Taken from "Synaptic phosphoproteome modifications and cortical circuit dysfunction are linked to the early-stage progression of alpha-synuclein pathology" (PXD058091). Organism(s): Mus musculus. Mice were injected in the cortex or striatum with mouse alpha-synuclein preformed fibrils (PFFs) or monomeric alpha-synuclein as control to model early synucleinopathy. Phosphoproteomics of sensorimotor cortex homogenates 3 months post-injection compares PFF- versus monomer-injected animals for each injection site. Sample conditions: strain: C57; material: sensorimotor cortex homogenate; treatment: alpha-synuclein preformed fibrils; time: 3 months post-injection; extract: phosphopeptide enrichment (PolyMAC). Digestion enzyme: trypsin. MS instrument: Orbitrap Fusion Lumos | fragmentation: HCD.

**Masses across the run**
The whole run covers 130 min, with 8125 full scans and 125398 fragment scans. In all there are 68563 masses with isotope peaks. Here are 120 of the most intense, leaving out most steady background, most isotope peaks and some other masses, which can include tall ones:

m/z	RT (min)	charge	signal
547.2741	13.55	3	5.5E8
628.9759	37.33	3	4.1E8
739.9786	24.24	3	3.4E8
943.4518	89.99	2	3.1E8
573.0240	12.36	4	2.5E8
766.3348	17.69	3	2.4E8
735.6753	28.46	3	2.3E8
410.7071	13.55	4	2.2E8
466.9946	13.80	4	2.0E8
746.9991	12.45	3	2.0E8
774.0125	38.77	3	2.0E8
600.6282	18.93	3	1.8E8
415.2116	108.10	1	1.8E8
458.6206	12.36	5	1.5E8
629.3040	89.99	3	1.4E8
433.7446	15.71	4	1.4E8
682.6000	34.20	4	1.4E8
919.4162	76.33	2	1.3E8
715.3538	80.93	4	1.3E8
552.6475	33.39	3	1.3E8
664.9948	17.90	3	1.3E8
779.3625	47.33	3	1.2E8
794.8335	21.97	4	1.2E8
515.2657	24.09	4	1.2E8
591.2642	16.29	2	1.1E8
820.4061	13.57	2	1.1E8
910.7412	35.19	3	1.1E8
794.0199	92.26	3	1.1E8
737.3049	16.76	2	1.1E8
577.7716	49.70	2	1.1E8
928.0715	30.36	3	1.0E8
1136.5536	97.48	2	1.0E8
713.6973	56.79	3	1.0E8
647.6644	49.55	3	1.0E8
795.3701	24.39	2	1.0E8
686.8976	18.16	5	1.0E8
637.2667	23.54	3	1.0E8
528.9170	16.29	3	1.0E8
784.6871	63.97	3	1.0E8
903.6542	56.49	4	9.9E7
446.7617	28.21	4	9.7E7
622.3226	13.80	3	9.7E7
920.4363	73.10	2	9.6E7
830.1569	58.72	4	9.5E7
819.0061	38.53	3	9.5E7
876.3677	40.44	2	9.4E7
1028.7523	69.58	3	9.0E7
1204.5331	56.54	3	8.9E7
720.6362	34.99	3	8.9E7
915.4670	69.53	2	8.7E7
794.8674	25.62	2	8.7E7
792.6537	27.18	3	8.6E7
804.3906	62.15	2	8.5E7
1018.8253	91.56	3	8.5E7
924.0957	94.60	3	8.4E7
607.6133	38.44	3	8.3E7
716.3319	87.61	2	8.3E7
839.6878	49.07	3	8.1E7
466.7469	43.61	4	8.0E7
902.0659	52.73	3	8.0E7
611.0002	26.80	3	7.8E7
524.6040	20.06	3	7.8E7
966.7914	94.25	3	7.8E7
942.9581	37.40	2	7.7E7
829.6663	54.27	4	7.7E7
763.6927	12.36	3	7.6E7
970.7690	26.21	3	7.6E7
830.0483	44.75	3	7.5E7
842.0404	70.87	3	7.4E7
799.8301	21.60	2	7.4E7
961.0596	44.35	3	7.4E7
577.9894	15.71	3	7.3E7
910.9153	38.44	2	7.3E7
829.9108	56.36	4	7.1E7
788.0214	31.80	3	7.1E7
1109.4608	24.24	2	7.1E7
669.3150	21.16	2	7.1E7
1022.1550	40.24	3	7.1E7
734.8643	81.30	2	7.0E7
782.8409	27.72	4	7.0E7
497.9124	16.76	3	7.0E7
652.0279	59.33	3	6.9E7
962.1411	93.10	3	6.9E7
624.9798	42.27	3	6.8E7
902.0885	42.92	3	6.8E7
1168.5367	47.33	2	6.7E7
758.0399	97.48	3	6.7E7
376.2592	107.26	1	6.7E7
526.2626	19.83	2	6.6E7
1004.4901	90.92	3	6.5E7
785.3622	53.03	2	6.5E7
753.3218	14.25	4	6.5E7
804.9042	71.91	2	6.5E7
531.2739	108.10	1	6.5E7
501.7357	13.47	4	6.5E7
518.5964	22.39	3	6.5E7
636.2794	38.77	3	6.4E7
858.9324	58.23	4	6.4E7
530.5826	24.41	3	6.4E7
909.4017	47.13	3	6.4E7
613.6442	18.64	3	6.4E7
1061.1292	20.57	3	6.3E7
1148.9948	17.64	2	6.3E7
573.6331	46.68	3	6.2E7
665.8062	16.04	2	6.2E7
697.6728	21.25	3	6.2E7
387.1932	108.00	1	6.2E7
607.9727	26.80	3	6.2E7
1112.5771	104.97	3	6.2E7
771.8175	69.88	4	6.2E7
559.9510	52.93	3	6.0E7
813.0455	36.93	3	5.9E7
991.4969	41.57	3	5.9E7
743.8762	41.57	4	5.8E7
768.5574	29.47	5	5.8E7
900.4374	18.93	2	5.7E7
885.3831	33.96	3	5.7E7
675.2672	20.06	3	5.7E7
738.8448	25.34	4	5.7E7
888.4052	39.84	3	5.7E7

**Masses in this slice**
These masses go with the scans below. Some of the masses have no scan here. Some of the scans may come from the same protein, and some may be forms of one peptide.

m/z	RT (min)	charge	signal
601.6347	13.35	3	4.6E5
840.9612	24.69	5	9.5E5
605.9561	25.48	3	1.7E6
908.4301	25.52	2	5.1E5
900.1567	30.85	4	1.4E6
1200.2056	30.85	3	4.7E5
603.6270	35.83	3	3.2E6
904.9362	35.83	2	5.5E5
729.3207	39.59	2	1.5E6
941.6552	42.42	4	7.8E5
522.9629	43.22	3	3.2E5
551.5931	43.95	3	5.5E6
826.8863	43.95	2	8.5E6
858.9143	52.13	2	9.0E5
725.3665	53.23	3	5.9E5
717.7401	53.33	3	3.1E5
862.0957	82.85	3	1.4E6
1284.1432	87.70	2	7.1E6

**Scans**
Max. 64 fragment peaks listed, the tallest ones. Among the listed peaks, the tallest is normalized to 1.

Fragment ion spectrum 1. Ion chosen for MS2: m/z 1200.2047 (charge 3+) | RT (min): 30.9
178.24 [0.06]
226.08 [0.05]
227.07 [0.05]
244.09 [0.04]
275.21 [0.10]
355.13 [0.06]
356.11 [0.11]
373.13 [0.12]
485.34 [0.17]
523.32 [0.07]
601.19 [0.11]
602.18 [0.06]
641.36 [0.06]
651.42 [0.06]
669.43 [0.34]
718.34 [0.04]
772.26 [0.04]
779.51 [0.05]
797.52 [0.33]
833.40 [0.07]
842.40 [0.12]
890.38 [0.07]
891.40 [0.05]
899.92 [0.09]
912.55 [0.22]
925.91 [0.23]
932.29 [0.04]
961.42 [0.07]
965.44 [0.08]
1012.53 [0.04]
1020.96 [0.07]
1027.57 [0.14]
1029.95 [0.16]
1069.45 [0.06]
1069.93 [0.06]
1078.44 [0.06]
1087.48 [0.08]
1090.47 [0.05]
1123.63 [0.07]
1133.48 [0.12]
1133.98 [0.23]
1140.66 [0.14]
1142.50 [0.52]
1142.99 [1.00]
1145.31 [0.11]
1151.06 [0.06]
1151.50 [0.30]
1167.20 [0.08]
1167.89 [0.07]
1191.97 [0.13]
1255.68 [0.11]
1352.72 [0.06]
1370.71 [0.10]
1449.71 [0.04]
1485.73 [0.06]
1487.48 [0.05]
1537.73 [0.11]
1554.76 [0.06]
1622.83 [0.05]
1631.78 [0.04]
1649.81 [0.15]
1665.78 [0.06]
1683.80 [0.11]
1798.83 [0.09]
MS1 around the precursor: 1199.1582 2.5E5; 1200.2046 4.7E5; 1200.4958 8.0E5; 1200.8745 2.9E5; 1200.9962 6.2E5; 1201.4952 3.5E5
ID: EELLRPQEKS[+79.9663]EQAEPPAAADTHEAGDQNEAEK isolated at M+1
Conf.: fairly high
Peak labels: 641.36: b5; 718.34: y6; 890.38: y8; 925.91: y18^2; 961.42: y9; 1090.47: y10; 1123.63: b9; 1167.20: prec-98^3; 1449.71: b12-98; 1649.81: b14-98

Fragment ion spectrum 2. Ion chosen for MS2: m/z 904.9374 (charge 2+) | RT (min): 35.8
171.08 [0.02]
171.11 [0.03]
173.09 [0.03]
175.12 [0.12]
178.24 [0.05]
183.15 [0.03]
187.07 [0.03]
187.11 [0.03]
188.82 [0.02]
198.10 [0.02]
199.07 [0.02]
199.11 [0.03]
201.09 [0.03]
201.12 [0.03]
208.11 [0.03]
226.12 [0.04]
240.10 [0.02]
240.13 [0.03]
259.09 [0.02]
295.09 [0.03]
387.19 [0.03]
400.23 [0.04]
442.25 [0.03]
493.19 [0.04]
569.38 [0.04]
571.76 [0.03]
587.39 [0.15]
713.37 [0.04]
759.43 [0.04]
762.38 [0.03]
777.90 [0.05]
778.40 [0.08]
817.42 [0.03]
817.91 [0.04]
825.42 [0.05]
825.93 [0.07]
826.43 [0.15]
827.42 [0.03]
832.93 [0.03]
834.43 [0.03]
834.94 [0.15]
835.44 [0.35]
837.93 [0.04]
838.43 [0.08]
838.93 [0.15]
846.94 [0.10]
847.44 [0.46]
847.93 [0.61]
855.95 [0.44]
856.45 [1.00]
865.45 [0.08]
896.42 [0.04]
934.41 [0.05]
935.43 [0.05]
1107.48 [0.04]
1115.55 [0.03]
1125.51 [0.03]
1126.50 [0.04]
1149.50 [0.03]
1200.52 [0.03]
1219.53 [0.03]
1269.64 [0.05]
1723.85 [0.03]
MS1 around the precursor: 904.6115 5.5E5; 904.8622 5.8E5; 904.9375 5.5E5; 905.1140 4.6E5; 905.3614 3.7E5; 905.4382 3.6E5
ID: RERPGST[+79.9663]GEGDLVSLR
Conf.: low
Not ruled out: RERPGS[+79.9663]TGEGDLVSLR [very low]; RERPGSTGEGDLVS[+79.9663]LR [very low]
Peak labels under the best match: 175.12: y1; 442.25: b3; 569.38: y5-18; 587.39: y5; 713.37: y14-98^2; 759.43: y7; 762.38: y14^2; 777.90: y15-98^2; 778.40: y15-98^2 13C; 855.95: prec-98^2; 896.42: prec-17^2; 1107.48: b10; 1115.55: y11-98; 1126.50: y10; 1269.64: y13-98

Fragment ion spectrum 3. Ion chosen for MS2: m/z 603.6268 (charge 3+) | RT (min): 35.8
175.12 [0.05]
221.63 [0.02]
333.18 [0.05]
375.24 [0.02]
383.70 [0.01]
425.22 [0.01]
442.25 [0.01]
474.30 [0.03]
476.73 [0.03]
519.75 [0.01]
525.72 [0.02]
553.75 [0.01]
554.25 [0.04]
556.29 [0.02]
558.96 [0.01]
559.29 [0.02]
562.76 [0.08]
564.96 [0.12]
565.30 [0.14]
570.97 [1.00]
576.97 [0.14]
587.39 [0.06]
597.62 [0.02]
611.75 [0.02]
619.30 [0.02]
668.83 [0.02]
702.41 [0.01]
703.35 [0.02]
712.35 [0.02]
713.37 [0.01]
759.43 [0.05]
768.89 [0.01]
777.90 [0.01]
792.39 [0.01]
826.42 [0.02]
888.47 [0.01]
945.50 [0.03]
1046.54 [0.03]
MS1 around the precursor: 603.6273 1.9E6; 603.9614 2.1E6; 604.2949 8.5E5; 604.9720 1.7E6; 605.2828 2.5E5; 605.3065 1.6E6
ID: RERPGS[+79.9663]TGEGDLVSLR
Conf.: high
Peak labels: 175.12: y1; 221.63: b3^2; 333.18: b6-98^2; 375.24: y3; 383.70: b7-98^2; 425.22: b3-17; 442.25: b3; 474.30: y4; 476.73: b9-98^2; 525.72: b9^2; 562.76: b11-98^2; 570.97: prec-98^3; 587.39: y5; 597.62: prec-18^3; 611.75: b11^2; 619.30: b12-98^2; 668.83: b13-98^2; 702.41: y6; 712.35: b14-98^2; 759.43: y7; 768.89: b15-98^2; 777.90: y15-98^2; 888.47: y8; 945.50: y9; 1046.54: y10

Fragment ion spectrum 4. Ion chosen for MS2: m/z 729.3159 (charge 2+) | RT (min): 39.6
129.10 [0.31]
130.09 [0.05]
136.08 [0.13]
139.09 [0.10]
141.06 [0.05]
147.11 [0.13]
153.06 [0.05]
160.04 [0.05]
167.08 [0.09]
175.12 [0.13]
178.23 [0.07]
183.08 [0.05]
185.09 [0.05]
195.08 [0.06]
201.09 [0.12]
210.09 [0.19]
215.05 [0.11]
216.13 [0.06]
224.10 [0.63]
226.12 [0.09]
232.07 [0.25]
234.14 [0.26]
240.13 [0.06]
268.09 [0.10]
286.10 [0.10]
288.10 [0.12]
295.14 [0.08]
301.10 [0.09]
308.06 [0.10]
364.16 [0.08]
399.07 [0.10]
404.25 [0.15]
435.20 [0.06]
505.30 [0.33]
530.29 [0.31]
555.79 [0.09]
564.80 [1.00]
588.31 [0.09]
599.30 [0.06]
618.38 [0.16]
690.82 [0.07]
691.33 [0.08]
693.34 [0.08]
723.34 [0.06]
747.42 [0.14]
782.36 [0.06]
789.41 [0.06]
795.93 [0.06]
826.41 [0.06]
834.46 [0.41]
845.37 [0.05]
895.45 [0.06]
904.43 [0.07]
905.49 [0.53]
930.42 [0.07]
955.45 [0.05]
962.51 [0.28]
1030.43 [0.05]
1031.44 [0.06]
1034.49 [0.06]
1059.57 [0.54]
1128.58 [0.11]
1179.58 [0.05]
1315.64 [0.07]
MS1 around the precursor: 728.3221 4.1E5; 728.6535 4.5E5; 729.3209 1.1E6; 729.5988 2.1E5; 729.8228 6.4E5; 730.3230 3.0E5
ID: AC[+57.0215]S[+79.9663]PGASEITGLSK
Conf.: fairly high
Peak labels: 129.10: y1-18; 130.09: y1-17; 147.11: y1; 216.13: y2-18; 226.12: internal PGA; 232.07: b2; 234.14: y2; 301.10: b3-98; 399.07: b3; 404.25: y4; 505.30: y5; 530.29: y11^2; 564.80: y12-98^2; 618.38: y6; 747.42: y7; 834.46: y8; 905.49: y9; 962.51: y10; 1059.57: y11; 1128.58: y12-98

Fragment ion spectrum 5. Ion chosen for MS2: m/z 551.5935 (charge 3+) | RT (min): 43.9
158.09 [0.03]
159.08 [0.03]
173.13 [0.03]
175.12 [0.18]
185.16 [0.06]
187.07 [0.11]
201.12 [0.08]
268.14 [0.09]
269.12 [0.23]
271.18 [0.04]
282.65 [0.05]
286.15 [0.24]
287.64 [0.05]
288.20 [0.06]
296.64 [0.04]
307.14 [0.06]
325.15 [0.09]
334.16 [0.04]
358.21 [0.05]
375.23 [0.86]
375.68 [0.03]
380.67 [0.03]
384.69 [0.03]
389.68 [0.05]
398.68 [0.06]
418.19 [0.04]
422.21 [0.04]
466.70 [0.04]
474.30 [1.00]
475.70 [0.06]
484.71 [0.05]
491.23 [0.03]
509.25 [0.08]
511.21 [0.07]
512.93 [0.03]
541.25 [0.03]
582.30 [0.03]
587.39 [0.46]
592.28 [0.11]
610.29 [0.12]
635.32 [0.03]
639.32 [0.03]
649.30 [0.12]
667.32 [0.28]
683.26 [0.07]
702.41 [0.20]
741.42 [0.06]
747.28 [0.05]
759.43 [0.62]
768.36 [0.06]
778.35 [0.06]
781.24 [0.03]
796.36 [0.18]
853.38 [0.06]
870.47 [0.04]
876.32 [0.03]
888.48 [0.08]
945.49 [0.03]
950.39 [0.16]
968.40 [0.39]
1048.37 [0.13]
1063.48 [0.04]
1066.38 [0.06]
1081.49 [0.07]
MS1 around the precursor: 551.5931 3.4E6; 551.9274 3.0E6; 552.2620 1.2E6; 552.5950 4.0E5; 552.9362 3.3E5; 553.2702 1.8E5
Compared with scan 3, this peptide measures about 156.10 Da lighter. Shared peaks include that scan's y1, y3, y4, y5, y6, y7, y8 and y9. Shifted by that mass: scan 3's b3 to 286.15 (b2 here).
ID: ERPGS[+79.9663]TGEGDLVSLR
Conf.: fairly high
Not ruled out: ERPGST[+79.9663]GEGDLVSLR [very low]
Peak labels under the best match: 158.09: y1-17; 159.08: internal TG; 173.13: internal SL-28; 175.12: y1; 187.07: internal GE; 201.12: internal SL; 268.14: b2-18; 269.12: b2-17; 271.18: y2-17; 286.15: b2; 288.20: y2; 334.16: b7-98^2; 358.21: y3-17; 375.23: y3; 398.68: b8-98^2; 422.21: b4-18; 474.30: y4; 484.71: b10-98^2; 509.25: b5-98; 541.25: b11-98^2; 587.39: y5; 610.29: b6-98; 635.32: y13-98^2; 667.32: b7-98; 702.41: y6; 741.42: y7-18; 747.28: b7-18; 759.43: y7; 796.36: b8-98; 853.38: b9-98; 870.47: y8-18; 876.32: b8-18; 888.48: y8; 945.49: y9; 968.40: b10-98; 1048.37: b10-18; 1066.38: b10; 1081.49: b11-98

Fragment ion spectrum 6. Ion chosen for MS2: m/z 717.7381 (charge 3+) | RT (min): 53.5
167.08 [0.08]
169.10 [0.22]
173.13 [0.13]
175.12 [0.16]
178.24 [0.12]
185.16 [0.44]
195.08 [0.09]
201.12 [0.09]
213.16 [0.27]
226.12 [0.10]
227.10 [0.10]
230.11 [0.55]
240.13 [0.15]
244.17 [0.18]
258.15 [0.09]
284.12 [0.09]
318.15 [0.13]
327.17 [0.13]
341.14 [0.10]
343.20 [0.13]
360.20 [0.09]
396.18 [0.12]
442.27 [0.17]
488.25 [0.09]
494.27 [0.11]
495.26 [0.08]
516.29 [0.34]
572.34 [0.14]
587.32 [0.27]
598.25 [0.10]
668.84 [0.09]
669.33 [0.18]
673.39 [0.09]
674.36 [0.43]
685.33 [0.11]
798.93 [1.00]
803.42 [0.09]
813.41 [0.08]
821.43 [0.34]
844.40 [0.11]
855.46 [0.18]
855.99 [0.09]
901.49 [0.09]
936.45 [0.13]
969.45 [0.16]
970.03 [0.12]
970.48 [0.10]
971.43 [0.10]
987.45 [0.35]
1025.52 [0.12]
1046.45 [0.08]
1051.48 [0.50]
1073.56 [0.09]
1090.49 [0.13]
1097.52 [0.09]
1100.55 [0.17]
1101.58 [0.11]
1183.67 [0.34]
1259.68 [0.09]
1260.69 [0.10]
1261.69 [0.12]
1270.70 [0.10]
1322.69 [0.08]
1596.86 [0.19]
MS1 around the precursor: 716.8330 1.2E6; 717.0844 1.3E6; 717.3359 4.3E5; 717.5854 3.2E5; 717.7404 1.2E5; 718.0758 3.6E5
ID: VITQIPGATSPGKVETPSLQK
Conf.: fairly high
Peak labels: 185.16: a2; 213.16: b2; 226.12: internal PGA; 230.11: internal GAT; 258.15: y2-17; 327.17: internal PGAT; 343.20: internal ITQ; 442.27: b4; 572.34: y5; 673.39: y6; 798.93: y16^2; 970.03: y19^2; 1183.67: y11; 1270.70: y12; 1596.86: y16

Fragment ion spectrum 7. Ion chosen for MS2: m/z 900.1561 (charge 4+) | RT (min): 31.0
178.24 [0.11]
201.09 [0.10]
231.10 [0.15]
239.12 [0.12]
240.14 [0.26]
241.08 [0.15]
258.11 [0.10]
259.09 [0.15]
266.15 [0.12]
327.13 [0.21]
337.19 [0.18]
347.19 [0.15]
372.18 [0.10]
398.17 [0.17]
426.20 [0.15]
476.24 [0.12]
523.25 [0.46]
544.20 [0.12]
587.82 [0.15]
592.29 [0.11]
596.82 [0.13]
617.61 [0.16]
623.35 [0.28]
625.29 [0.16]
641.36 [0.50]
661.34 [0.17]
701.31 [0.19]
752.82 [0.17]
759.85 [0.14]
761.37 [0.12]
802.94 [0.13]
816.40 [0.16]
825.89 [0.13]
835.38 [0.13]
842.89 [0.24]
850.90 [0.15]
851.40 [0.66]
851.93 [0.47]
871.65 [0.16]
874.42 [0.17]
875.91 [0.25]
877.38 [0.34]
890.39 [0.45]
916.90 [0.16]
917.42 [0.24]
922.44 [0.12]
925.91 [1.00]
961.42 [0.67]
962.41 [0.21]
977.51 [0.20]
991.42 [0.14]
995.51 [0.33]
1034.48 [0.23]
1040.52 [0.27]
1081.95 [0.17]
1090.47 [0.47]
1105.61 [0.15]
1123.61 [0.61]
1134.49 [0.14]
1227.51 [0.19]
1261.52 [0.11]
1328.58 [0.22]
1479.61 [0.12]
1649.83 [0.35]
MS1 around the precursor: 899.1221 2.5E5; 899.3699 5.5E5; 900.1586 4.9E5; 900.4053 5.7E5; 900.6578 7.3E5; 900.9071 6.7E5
ID: EELLRPQEKS[+79.9663]EQAEPPAAADTHEAGDQNEAEK
Conf.: high
Peak labels: 201.09: internal AE; 231.10: a2; 240.14: internal PAA; 241.08: b2-18; 258.11: internal QE; 259.09: b2; 266.15: internal PPA; 337.19: internal PPAA; 347.19: y3; 372.18: b3; 426.20: internal QAEP; 476.24: y4; 523.25: internal PPAAAD; 596.82: b10-98^2; 617.61: y18^3; 623.35: b5-18; 641.36: b5; 661.34: b11-98^2; 701.31: y6-17; 877.38: y17^2; 890.39: y8; 916.90: y18-18^2; 917.42: y18-17^2; 925.91: y18^2; 961.42: y9; 977.51: b8-18; 995.51: b8; 1090.47: y10; 1105.61: b9-18; 1123.61: b9; 1227.51: y11; 1328.58: y12; 1649.83: b14-98

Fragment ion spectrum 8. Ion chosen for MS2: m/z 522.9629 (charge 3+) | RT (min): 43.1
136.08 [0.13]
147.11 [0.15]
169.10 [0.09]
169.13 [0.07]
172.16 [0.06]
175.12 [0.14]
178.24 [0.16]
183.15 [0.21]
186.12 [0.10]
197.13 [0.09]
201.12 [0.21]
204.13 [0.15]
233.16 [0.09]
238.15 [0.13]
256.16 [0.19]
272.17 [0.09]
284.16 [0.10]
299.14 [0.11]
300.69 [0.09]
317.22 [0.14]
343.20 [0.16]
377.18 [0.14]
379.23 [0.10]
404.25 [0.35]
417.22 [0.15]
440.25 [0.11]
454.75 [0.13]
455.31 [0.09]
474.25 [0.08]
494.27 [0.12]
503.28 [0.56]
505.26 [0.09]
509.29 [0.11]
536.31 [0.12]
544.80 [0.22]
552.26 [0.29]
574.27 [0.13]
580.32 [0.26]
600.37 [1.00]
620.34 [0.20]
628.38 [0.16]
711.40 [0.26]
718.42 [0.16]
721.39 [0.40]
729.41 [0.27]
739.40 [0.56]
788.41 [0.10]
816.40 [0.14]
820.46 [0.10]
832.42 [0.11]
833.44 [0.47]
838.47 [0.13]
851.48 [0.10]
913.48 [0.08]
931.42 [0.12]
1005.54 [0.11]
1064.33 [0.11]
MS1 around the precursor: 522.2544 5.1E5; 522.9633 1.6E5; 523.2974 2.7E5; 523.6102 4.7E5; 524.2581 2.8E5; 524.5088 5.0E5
ID: KVDPPTTVEPVSLGK
Conf.: high
Peak labels: 147.11: y1; 186.12: y2-18; 204.13: y2; 284.16: internal PVS; 300.69: y6^2; 317.22: y3; 343.20: b3; 404.25: y4; 440.25: b4; 600.37: y6; 620.34: b6-18; 711.40: y7-18; 721.39: b7-18; 729.41: y7; 739.40: b7; 820.46: b8-18; 838.47: b8

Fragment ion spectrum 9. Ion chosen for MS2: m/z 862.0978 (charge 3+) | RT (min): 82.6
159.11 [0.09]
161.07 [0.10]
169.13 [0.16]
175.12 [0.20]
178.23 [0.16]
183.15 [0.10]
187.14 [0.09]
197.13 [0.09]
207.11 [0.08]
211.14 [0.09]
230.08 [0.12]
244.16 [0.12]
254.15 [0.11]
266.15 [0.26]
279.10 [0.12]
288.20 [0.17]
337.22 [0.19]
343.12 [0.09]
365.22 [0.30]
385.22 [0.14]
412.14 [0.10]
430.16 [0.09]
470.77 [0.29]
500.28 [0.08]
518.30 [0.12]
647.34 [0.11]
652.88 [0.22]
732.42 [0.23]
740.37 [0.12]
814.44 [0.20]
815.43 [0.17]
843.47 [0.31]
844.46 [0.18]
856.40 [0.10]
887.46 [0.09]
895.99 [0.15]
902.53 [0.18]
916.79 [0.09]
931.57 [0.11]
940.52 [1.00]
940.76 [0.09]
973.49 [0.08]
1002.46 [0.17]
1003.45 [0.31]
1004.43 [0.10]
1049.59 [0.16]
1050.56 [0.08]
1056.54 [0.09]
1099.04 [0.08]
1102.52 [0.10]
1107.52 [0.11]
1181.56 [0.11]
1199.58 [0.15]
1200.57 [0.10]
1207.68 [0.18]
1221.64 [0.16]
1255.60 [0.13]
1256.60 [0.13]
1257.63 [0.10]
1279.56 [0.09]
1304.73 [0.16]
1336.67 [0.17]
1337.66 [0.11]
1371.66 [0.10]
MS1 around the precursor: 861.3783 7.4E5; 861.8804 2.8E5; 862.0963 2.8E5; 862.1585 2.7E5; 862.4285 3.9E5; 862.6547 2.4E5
ID: SVATGPM[+15.9949]T[+79.9663]PQAAAPPAVPPVFPEVR isolated at M+1
Conf.: low
Not ruled out: S[+79.9663]VATGPM[+15.9949]TPQAAAPPAVPPVFPEVR isolated at M+1 [very low]; SVAT[+79.9663]GPM[+15.9949]TPQAAAPPAVPPVFPEVR isolated at M+1 [very low]
Peak labels under the best match: 159.11: a2; 175.12: y1; 266.15: internal APP; 365.22: internal PPAV; 385.22: y3-18; 470.77: y8^2; 500.28: y4; 647.34: y5; 652.88: y12^2; 814.44: y16-18^2; 843.47: y7; 940.52: y8; 1181.56: b13-98; 1207.68: y11; 1304.73: y12

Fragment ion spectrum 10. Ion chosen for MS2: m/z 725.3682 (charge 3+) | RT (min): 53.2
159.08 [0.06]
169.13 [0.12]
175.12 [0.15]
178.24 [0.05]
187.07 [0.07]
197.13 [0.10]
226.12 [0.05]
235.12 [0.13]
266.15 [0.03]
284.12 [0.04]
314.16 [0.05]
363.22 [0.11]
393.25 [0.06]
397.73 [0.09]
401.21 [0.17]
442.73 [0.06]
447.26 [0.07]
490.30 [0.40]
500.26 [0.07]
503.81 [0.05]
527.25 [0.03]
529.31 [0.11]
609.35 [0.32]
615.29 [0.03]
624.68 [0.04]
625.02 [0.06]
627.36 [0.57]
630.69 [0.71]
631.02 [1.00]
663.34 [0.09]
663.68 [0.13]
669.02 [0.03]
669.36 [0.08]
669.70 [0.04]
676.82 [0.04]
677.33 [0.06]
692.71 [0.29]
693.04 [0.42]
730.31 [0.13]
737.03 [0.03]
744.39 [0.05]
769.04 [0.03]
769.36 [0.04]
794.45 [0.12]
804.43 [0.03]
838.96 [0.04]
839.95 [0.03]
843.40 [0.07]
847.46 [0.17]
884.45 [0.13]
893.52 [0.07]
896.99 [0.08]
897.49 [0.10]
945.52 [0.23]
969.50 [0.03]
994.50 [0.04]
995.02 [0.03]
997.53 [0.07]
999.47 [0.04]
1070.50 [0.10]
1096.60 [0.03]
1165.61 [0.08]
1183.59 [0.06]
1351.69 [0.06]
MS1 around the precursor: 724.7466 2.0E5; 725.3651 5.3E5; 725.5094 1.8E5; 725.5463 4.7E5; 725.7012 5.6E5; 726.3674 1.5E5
ID: ADPVSLRNSELVS[+79.9663]PVKPER isolated at M+1
Conf.: very low
Not ruled out: ADPVSLRN[+0.9840]S[+79.9663]ELVSPVKPER [very low]
Peak labels under the best match: 159.08: a2; 175.12: y1; 187.07: b2; 284.12: b3; 363.22: y6^2; 397.73: y7-98^2; 401.21: y3; 447.26: y8-98^2; 503.81: y9-98^2; 529.31: y4; 794.45: y7-98; 893.52: y8-98

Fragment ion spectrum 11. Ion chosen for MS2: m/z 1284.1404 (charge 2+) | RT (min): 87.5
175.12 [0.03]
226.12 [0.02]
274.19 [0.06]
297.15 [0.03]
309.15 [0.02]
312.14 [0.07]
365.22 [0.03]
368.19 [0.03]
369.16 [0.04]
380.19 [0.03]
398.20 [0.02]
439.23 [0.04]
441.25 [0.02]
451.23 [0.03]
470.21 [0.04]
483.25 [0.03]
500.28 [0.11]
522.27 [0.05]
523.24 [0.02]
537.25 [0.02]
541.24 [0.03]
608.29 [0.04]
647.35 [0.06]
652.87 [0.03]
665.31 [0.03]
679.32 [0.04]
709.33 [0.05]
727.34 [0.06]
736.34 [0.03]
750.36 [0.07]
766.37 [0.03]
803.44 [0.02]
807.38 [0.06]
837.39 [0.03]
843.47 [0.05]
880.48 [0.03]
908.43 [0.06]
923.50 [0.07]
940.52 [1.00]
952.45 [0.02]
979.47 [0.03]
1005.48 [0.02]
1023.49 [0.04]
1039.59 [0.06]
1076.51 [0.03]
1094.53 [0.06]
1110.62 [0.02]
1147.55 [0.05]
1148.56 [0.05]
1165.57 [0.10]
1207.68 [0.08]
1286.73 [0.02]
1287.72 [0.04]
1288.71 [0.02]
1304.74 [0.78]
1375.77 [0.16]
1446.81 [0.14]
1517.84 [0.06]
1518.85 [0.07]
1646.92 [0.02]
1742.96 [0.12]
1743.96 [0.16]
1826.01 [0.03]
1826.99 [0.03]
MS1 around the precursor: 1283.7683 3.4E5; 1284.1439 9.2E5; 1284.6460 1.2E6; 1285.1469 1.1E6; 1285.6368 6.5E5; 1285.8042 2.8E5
ID: SVATGPMT[+79.9663]PQAAAPPAVPPVFPEVR
Conf.: medium
Not ruled out: S[+79.9663]VATGPMTPQAAAPPAVPPVFPEVR [very low]; SVAT[+79.9663]GPMTPQAAAPPAVPPVFPEVR [very low]
Peak labels under the best match: 175.12: y1; 226.12: internal PQ; 274.19: y2; 297.15: internal PQA; 365.22: internal PPAV; 368.19: internal PQAA; 398.20: b5-18; 439.23: internal PQAAA; 441.25: internal PPVF; 483.25: y4-17; 500.28: y4; 647.35: y5; 652.87: y12^2; 727.34: b8-98; 843.47: y7; 923.50: y8-17; 940.52: y8; 952.45: b10-98; 1023.49: b11-98; 1039.59: y9; 1094.53: b12-98; 1110.62: y10; 1165.57: b13-98; 1207.68: y11; 1286.73: y12-18; 1287.72: y12-18 13C; 1304.74: y12; 1375.77: y13; 1446.81: y14; 1517.84: y15; 1518.85: y15 13C; 1742.96: y17; 1743.96: y17 13C; 1826.01: y18-98

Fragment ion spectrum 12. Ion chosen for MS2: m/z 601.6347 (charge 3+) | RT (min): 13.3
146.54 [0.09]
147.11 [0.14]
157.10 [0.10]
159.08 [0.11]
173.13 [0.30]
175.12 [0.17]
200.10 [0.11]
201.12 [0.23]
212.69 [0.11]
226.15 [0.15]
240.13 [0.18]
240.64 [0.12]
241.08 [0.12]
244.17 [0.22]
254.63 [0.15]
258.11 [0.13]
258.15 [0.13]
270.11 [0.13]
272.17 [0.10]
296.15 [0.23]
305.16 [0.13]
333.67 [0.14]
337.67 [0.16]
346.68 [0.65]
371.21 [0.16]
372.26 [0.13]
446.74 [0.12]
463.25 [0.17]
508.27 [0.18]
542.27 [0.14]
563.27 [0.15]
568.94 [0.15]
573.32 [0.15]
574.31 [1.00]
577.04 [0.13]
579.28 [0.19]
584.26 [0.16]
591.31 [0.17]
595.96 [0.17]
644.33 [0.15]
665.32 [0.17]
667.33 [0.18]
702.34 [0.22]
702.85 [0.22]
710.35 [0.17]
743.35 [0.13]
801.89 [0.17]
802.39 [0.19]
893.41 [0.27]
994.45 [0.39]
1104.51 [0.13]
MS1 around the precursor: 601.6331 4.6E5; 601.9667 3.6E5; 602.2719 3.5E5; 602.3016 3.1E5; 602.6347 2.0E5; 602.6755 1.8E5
ID: RVDHTTVTGNMQTSQK
Conf.: high
Peak labels: 147.11: y1; 254.63: b4^2; 258.15: y2-17; 296.15: b5-18^2; 305.16: b5^2; 346.68: b6-18^2; 371.21: b3; 446.74: b8-18^2; 463.25: y4; 508.27: b4; 591.31: y5; 595.96: prec-17^3; 710.35: b6; 893.41: y8; 994.45: y9

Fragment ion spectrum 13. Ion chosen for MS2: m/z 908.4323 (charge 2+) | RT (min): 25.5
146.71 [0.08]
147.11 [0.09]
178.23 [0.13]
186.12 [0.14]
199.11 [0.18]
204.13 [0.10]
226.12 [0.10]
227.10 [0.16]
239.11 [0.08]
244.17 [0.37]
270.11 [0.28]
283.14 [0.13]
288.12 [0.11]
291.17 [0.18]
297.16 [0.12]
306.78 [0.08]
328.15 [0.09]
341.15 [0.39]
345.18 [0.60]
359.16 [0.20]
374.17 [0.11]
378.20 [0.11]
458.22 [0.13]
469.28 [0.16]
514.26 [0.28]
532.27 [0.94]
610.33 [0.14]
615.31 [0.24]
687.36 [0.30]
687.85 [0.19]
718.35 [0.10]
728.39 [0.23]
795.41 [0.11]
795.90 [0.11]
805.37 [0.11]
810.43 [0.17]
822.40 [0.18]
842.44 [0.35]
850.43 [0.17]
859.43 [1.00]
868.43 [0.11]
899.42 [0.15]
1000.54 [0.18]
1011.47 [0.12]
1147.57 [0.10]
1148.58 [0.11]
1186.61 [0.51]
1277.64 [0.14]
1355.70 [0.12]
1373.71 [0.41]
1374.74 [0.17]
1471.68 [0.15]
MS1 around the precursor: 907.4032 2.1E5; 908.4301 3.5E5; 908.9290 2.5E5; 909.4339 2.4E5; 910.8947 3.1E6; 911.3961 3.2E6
ID: KTDPEFSGKLT[+79.9663]PGSSGK
Conf.: high
Peak labels: 147.11: y1; 186.12: y2-18; 199.11: internal PE-28; 204.13: y2; 227.10: internal PE; 291.17: y3; 328.15: b3-17; 345.18: b3; 378.20: y4; 514.26: y6-18; 532.27: y6; 615.31: y7-98; 687.36: y14-98^2; 728.39: y8-98; 805.37: b7; 899.42: prec-18^2; 1000.54: y11-98; 1186.61: b11-98; 1373.71: y14-98; 1471.68: y14

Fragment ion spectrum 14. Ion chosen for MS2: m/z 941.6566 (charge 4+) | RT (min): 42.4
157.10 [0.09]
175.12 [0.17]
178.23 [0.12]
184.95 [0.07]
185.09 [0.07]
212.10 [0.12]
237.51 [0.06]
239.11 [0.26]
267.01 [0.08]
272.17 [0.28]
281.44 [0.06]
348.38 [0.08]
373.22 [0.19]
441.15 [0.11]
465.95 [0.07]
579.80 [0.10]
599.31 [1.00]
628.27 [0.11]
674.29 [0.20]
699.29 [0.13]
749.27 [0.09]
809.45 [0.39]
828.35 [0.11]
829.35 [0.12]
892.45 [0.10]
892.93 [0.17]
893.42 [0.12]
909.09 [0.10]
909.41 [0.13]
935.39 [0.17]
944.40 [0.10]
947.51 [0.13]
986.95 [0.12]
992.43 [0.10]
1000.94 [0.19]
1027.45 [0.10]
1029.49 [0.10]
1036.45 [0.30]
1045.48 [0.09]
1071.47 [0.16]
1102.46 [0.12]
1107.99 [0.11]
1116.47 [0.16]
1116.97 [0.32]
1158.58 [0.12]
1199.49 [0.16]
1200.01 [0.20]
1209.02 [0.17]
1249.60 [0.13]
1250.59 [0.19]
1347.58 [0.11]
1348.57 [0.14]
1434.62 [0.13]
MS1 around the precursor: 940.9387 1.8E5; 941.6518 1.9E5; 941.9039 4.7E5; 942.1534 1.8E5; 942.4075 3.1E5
ID: HTSSSGAAEGASC[+57.0215]SERPAGSLAC[+57.0215]PSPNC[+57.0215]S[+79.9663]PLPETPR isolated at M+1
Conf.: fairly high
Peak labels: 157.10: internal PS-28; 175.12: y1; 185.09: internal PS; 212.10: internal PN; 239.11: b2; 272.17: y2; 373.22: y3; 599.31: y5; 628.27: b7; 674.29: y11^2; 749.27: internal PNC[+57.0215]S[+79.9663]PL; 809.45: y7; 828.35: b9; 829.35: b9 13C; 935.39: b20-18^2; 944.40: b20^2; 992.43: b21-17^2; 1000.94: b21^2; 1027.45: b22-18^2; 1036.45: b22^2; 1116.47: b23^2; 1116.97: b23^2 13C; 1200.01: b25-17^2; 1249.60: y11-98; 1347.58: y11; 1348.57: y11 13C; 1434.62: y12

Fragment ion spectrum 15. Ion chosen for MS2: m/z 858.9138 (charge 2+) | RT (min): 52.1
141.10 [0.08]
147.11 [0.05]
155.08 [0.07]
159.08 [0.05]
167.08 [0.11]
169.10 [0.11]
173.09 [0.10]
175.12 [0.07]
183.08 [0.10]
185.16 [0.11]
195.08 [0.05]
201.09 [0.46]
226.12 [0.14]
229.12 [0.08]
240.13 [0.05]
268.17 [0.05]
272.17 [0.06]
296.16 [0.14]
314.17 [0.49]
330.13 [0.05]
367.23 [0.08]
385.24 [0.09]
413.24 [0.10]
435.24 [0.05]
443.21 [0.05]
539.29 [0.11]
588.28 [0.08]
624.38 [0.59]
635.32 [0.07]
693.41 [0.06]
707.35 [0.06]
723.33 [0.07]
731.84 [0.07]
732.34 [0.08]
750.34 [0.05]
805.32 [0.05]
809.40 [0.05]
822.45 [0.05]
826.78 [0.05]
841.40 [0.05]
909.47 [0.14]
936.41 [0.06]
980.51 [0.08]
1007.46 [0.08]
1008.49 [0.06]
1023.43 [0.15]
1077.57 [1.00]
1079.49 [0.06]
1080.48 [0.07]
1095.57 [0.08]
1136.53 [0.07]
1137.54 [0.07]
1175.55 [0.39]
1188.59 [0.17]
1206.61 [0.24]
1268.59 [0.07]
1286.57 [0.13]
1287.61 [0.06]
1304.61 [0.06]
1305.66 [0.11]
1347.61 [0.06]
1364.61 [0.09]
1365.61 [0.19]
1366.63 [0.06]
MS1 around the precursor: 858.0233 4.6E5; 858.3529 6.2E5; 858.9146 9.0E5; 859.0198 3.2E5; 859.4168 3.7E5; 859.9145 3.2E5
ID: EALVEPASES[+79.9663]PRPALA
Conf.: high
Peak labels: 141.10: internal PA-28; 159.08: internal AS; 169.10: internal PA; 173.09: a2; 183.08: b2-18; 201.09: b2; 229.12: internal VE; 296.16: b3-18; 314.17: b3; 385.24: a4; 413.24: b4; 588.28: y11^2; 624.38: y6; 693.41: y7-98; 822.45: y8-98; 980.51: y10-98; 1007.46: y9; 1077.57: y11-98; 1175.55: y11; 1206.61: y12-98; 1286.57: y12-18

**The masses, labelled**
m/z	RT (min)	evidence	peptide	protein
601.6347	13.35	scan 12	RVDHTTVTGNMQTSQK	Gprin1
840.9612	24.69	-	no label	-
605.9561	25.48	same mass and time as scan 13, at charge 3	KTDPEFSGKLT[+79.9663]PGSSGK	Gprin1
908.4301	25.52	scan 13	KTDPEFSGKLT[+79.9663]PGSSGK	Gprin1
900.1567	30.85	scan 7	EELLRPQEKS[+79.9663]EQAEPPAAADTHEAGDQNEAEK	Nherf1
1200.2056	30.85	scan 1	EELLRPQEKS[+79.9663]EQAEPPAAADTHEAGDQNEAEK isolated at M+1	Nherf1
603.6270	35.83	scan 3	RERPGS[+79.9663]TGEGDLVSLR	Gprin1
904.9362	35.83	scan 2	RERPGST[+79.9663]GEGDLVSLR (site uncertain)	Gprin1
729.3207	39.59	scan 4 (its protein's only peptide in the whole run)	AC[+57.0215]S[+79.9663]PGASEITGLSK	Trex1 (rests on one peptide)
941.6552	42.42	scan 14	HTSSSGAAEGASC[+57.0215]SERPAGSLAC[+57.0215]PSPNC[+57.0215]S[+79.9663]PLPETPR isolated at M+1	Gprin1
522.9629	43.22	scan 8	KVDPPTTVEPVSLGK	Gprin1
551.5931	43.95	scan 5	ERPGS[+79.9663]TGEGDLVSLR (site uncertain)	Gprin1
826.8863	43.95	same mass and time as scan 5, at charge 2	ERPGS[+79.9663]TGEGDLVSLR (site uncertain)	Gprin1
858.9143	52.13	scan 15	EALVEPASES[+79.9663]PRPALA	Nherf1
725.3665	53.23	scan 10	ADPVSLRNSELVS[+79.9663]PVKPER isolated at M+1 (only a guess)	Gprin1, if the peptide is right
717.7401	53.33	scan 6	VITQIPGATSPGKVETPSLQK	Gprin1
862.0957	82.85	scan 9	SVATGPM[+15.9949]T[+79.9663]PQAAAPPAVPPVFPEVR isolated at M+1 (site uncertain)	Gprin1
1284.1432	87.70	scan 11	SVATGPMT[+79.9663]PQAAAPPAVPPVFPEVR (site uncertain)	Gprin1

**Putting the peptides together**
- Scans 1, 7 and 15: 2 peptides of Na(+)/H(+) exchange regulatory cofactor NHE-RF1 (Nherf1, P70441). These scans cover residues 108-139 and 266-281 of its 355 residues.
- Scans 2, 3, 5, 6, 8, 9, 11, 12, 13 and 14: 8 peptides of G protein-regulated inducer of neurite outgrowth 1 (Gprin1, Q3UNH4). These scans cover residues 29-64, 214-229, 246-262, 404-419, 567-587, 601-615 and 788-812 of its 932 residues. Scan 10 may belong here too.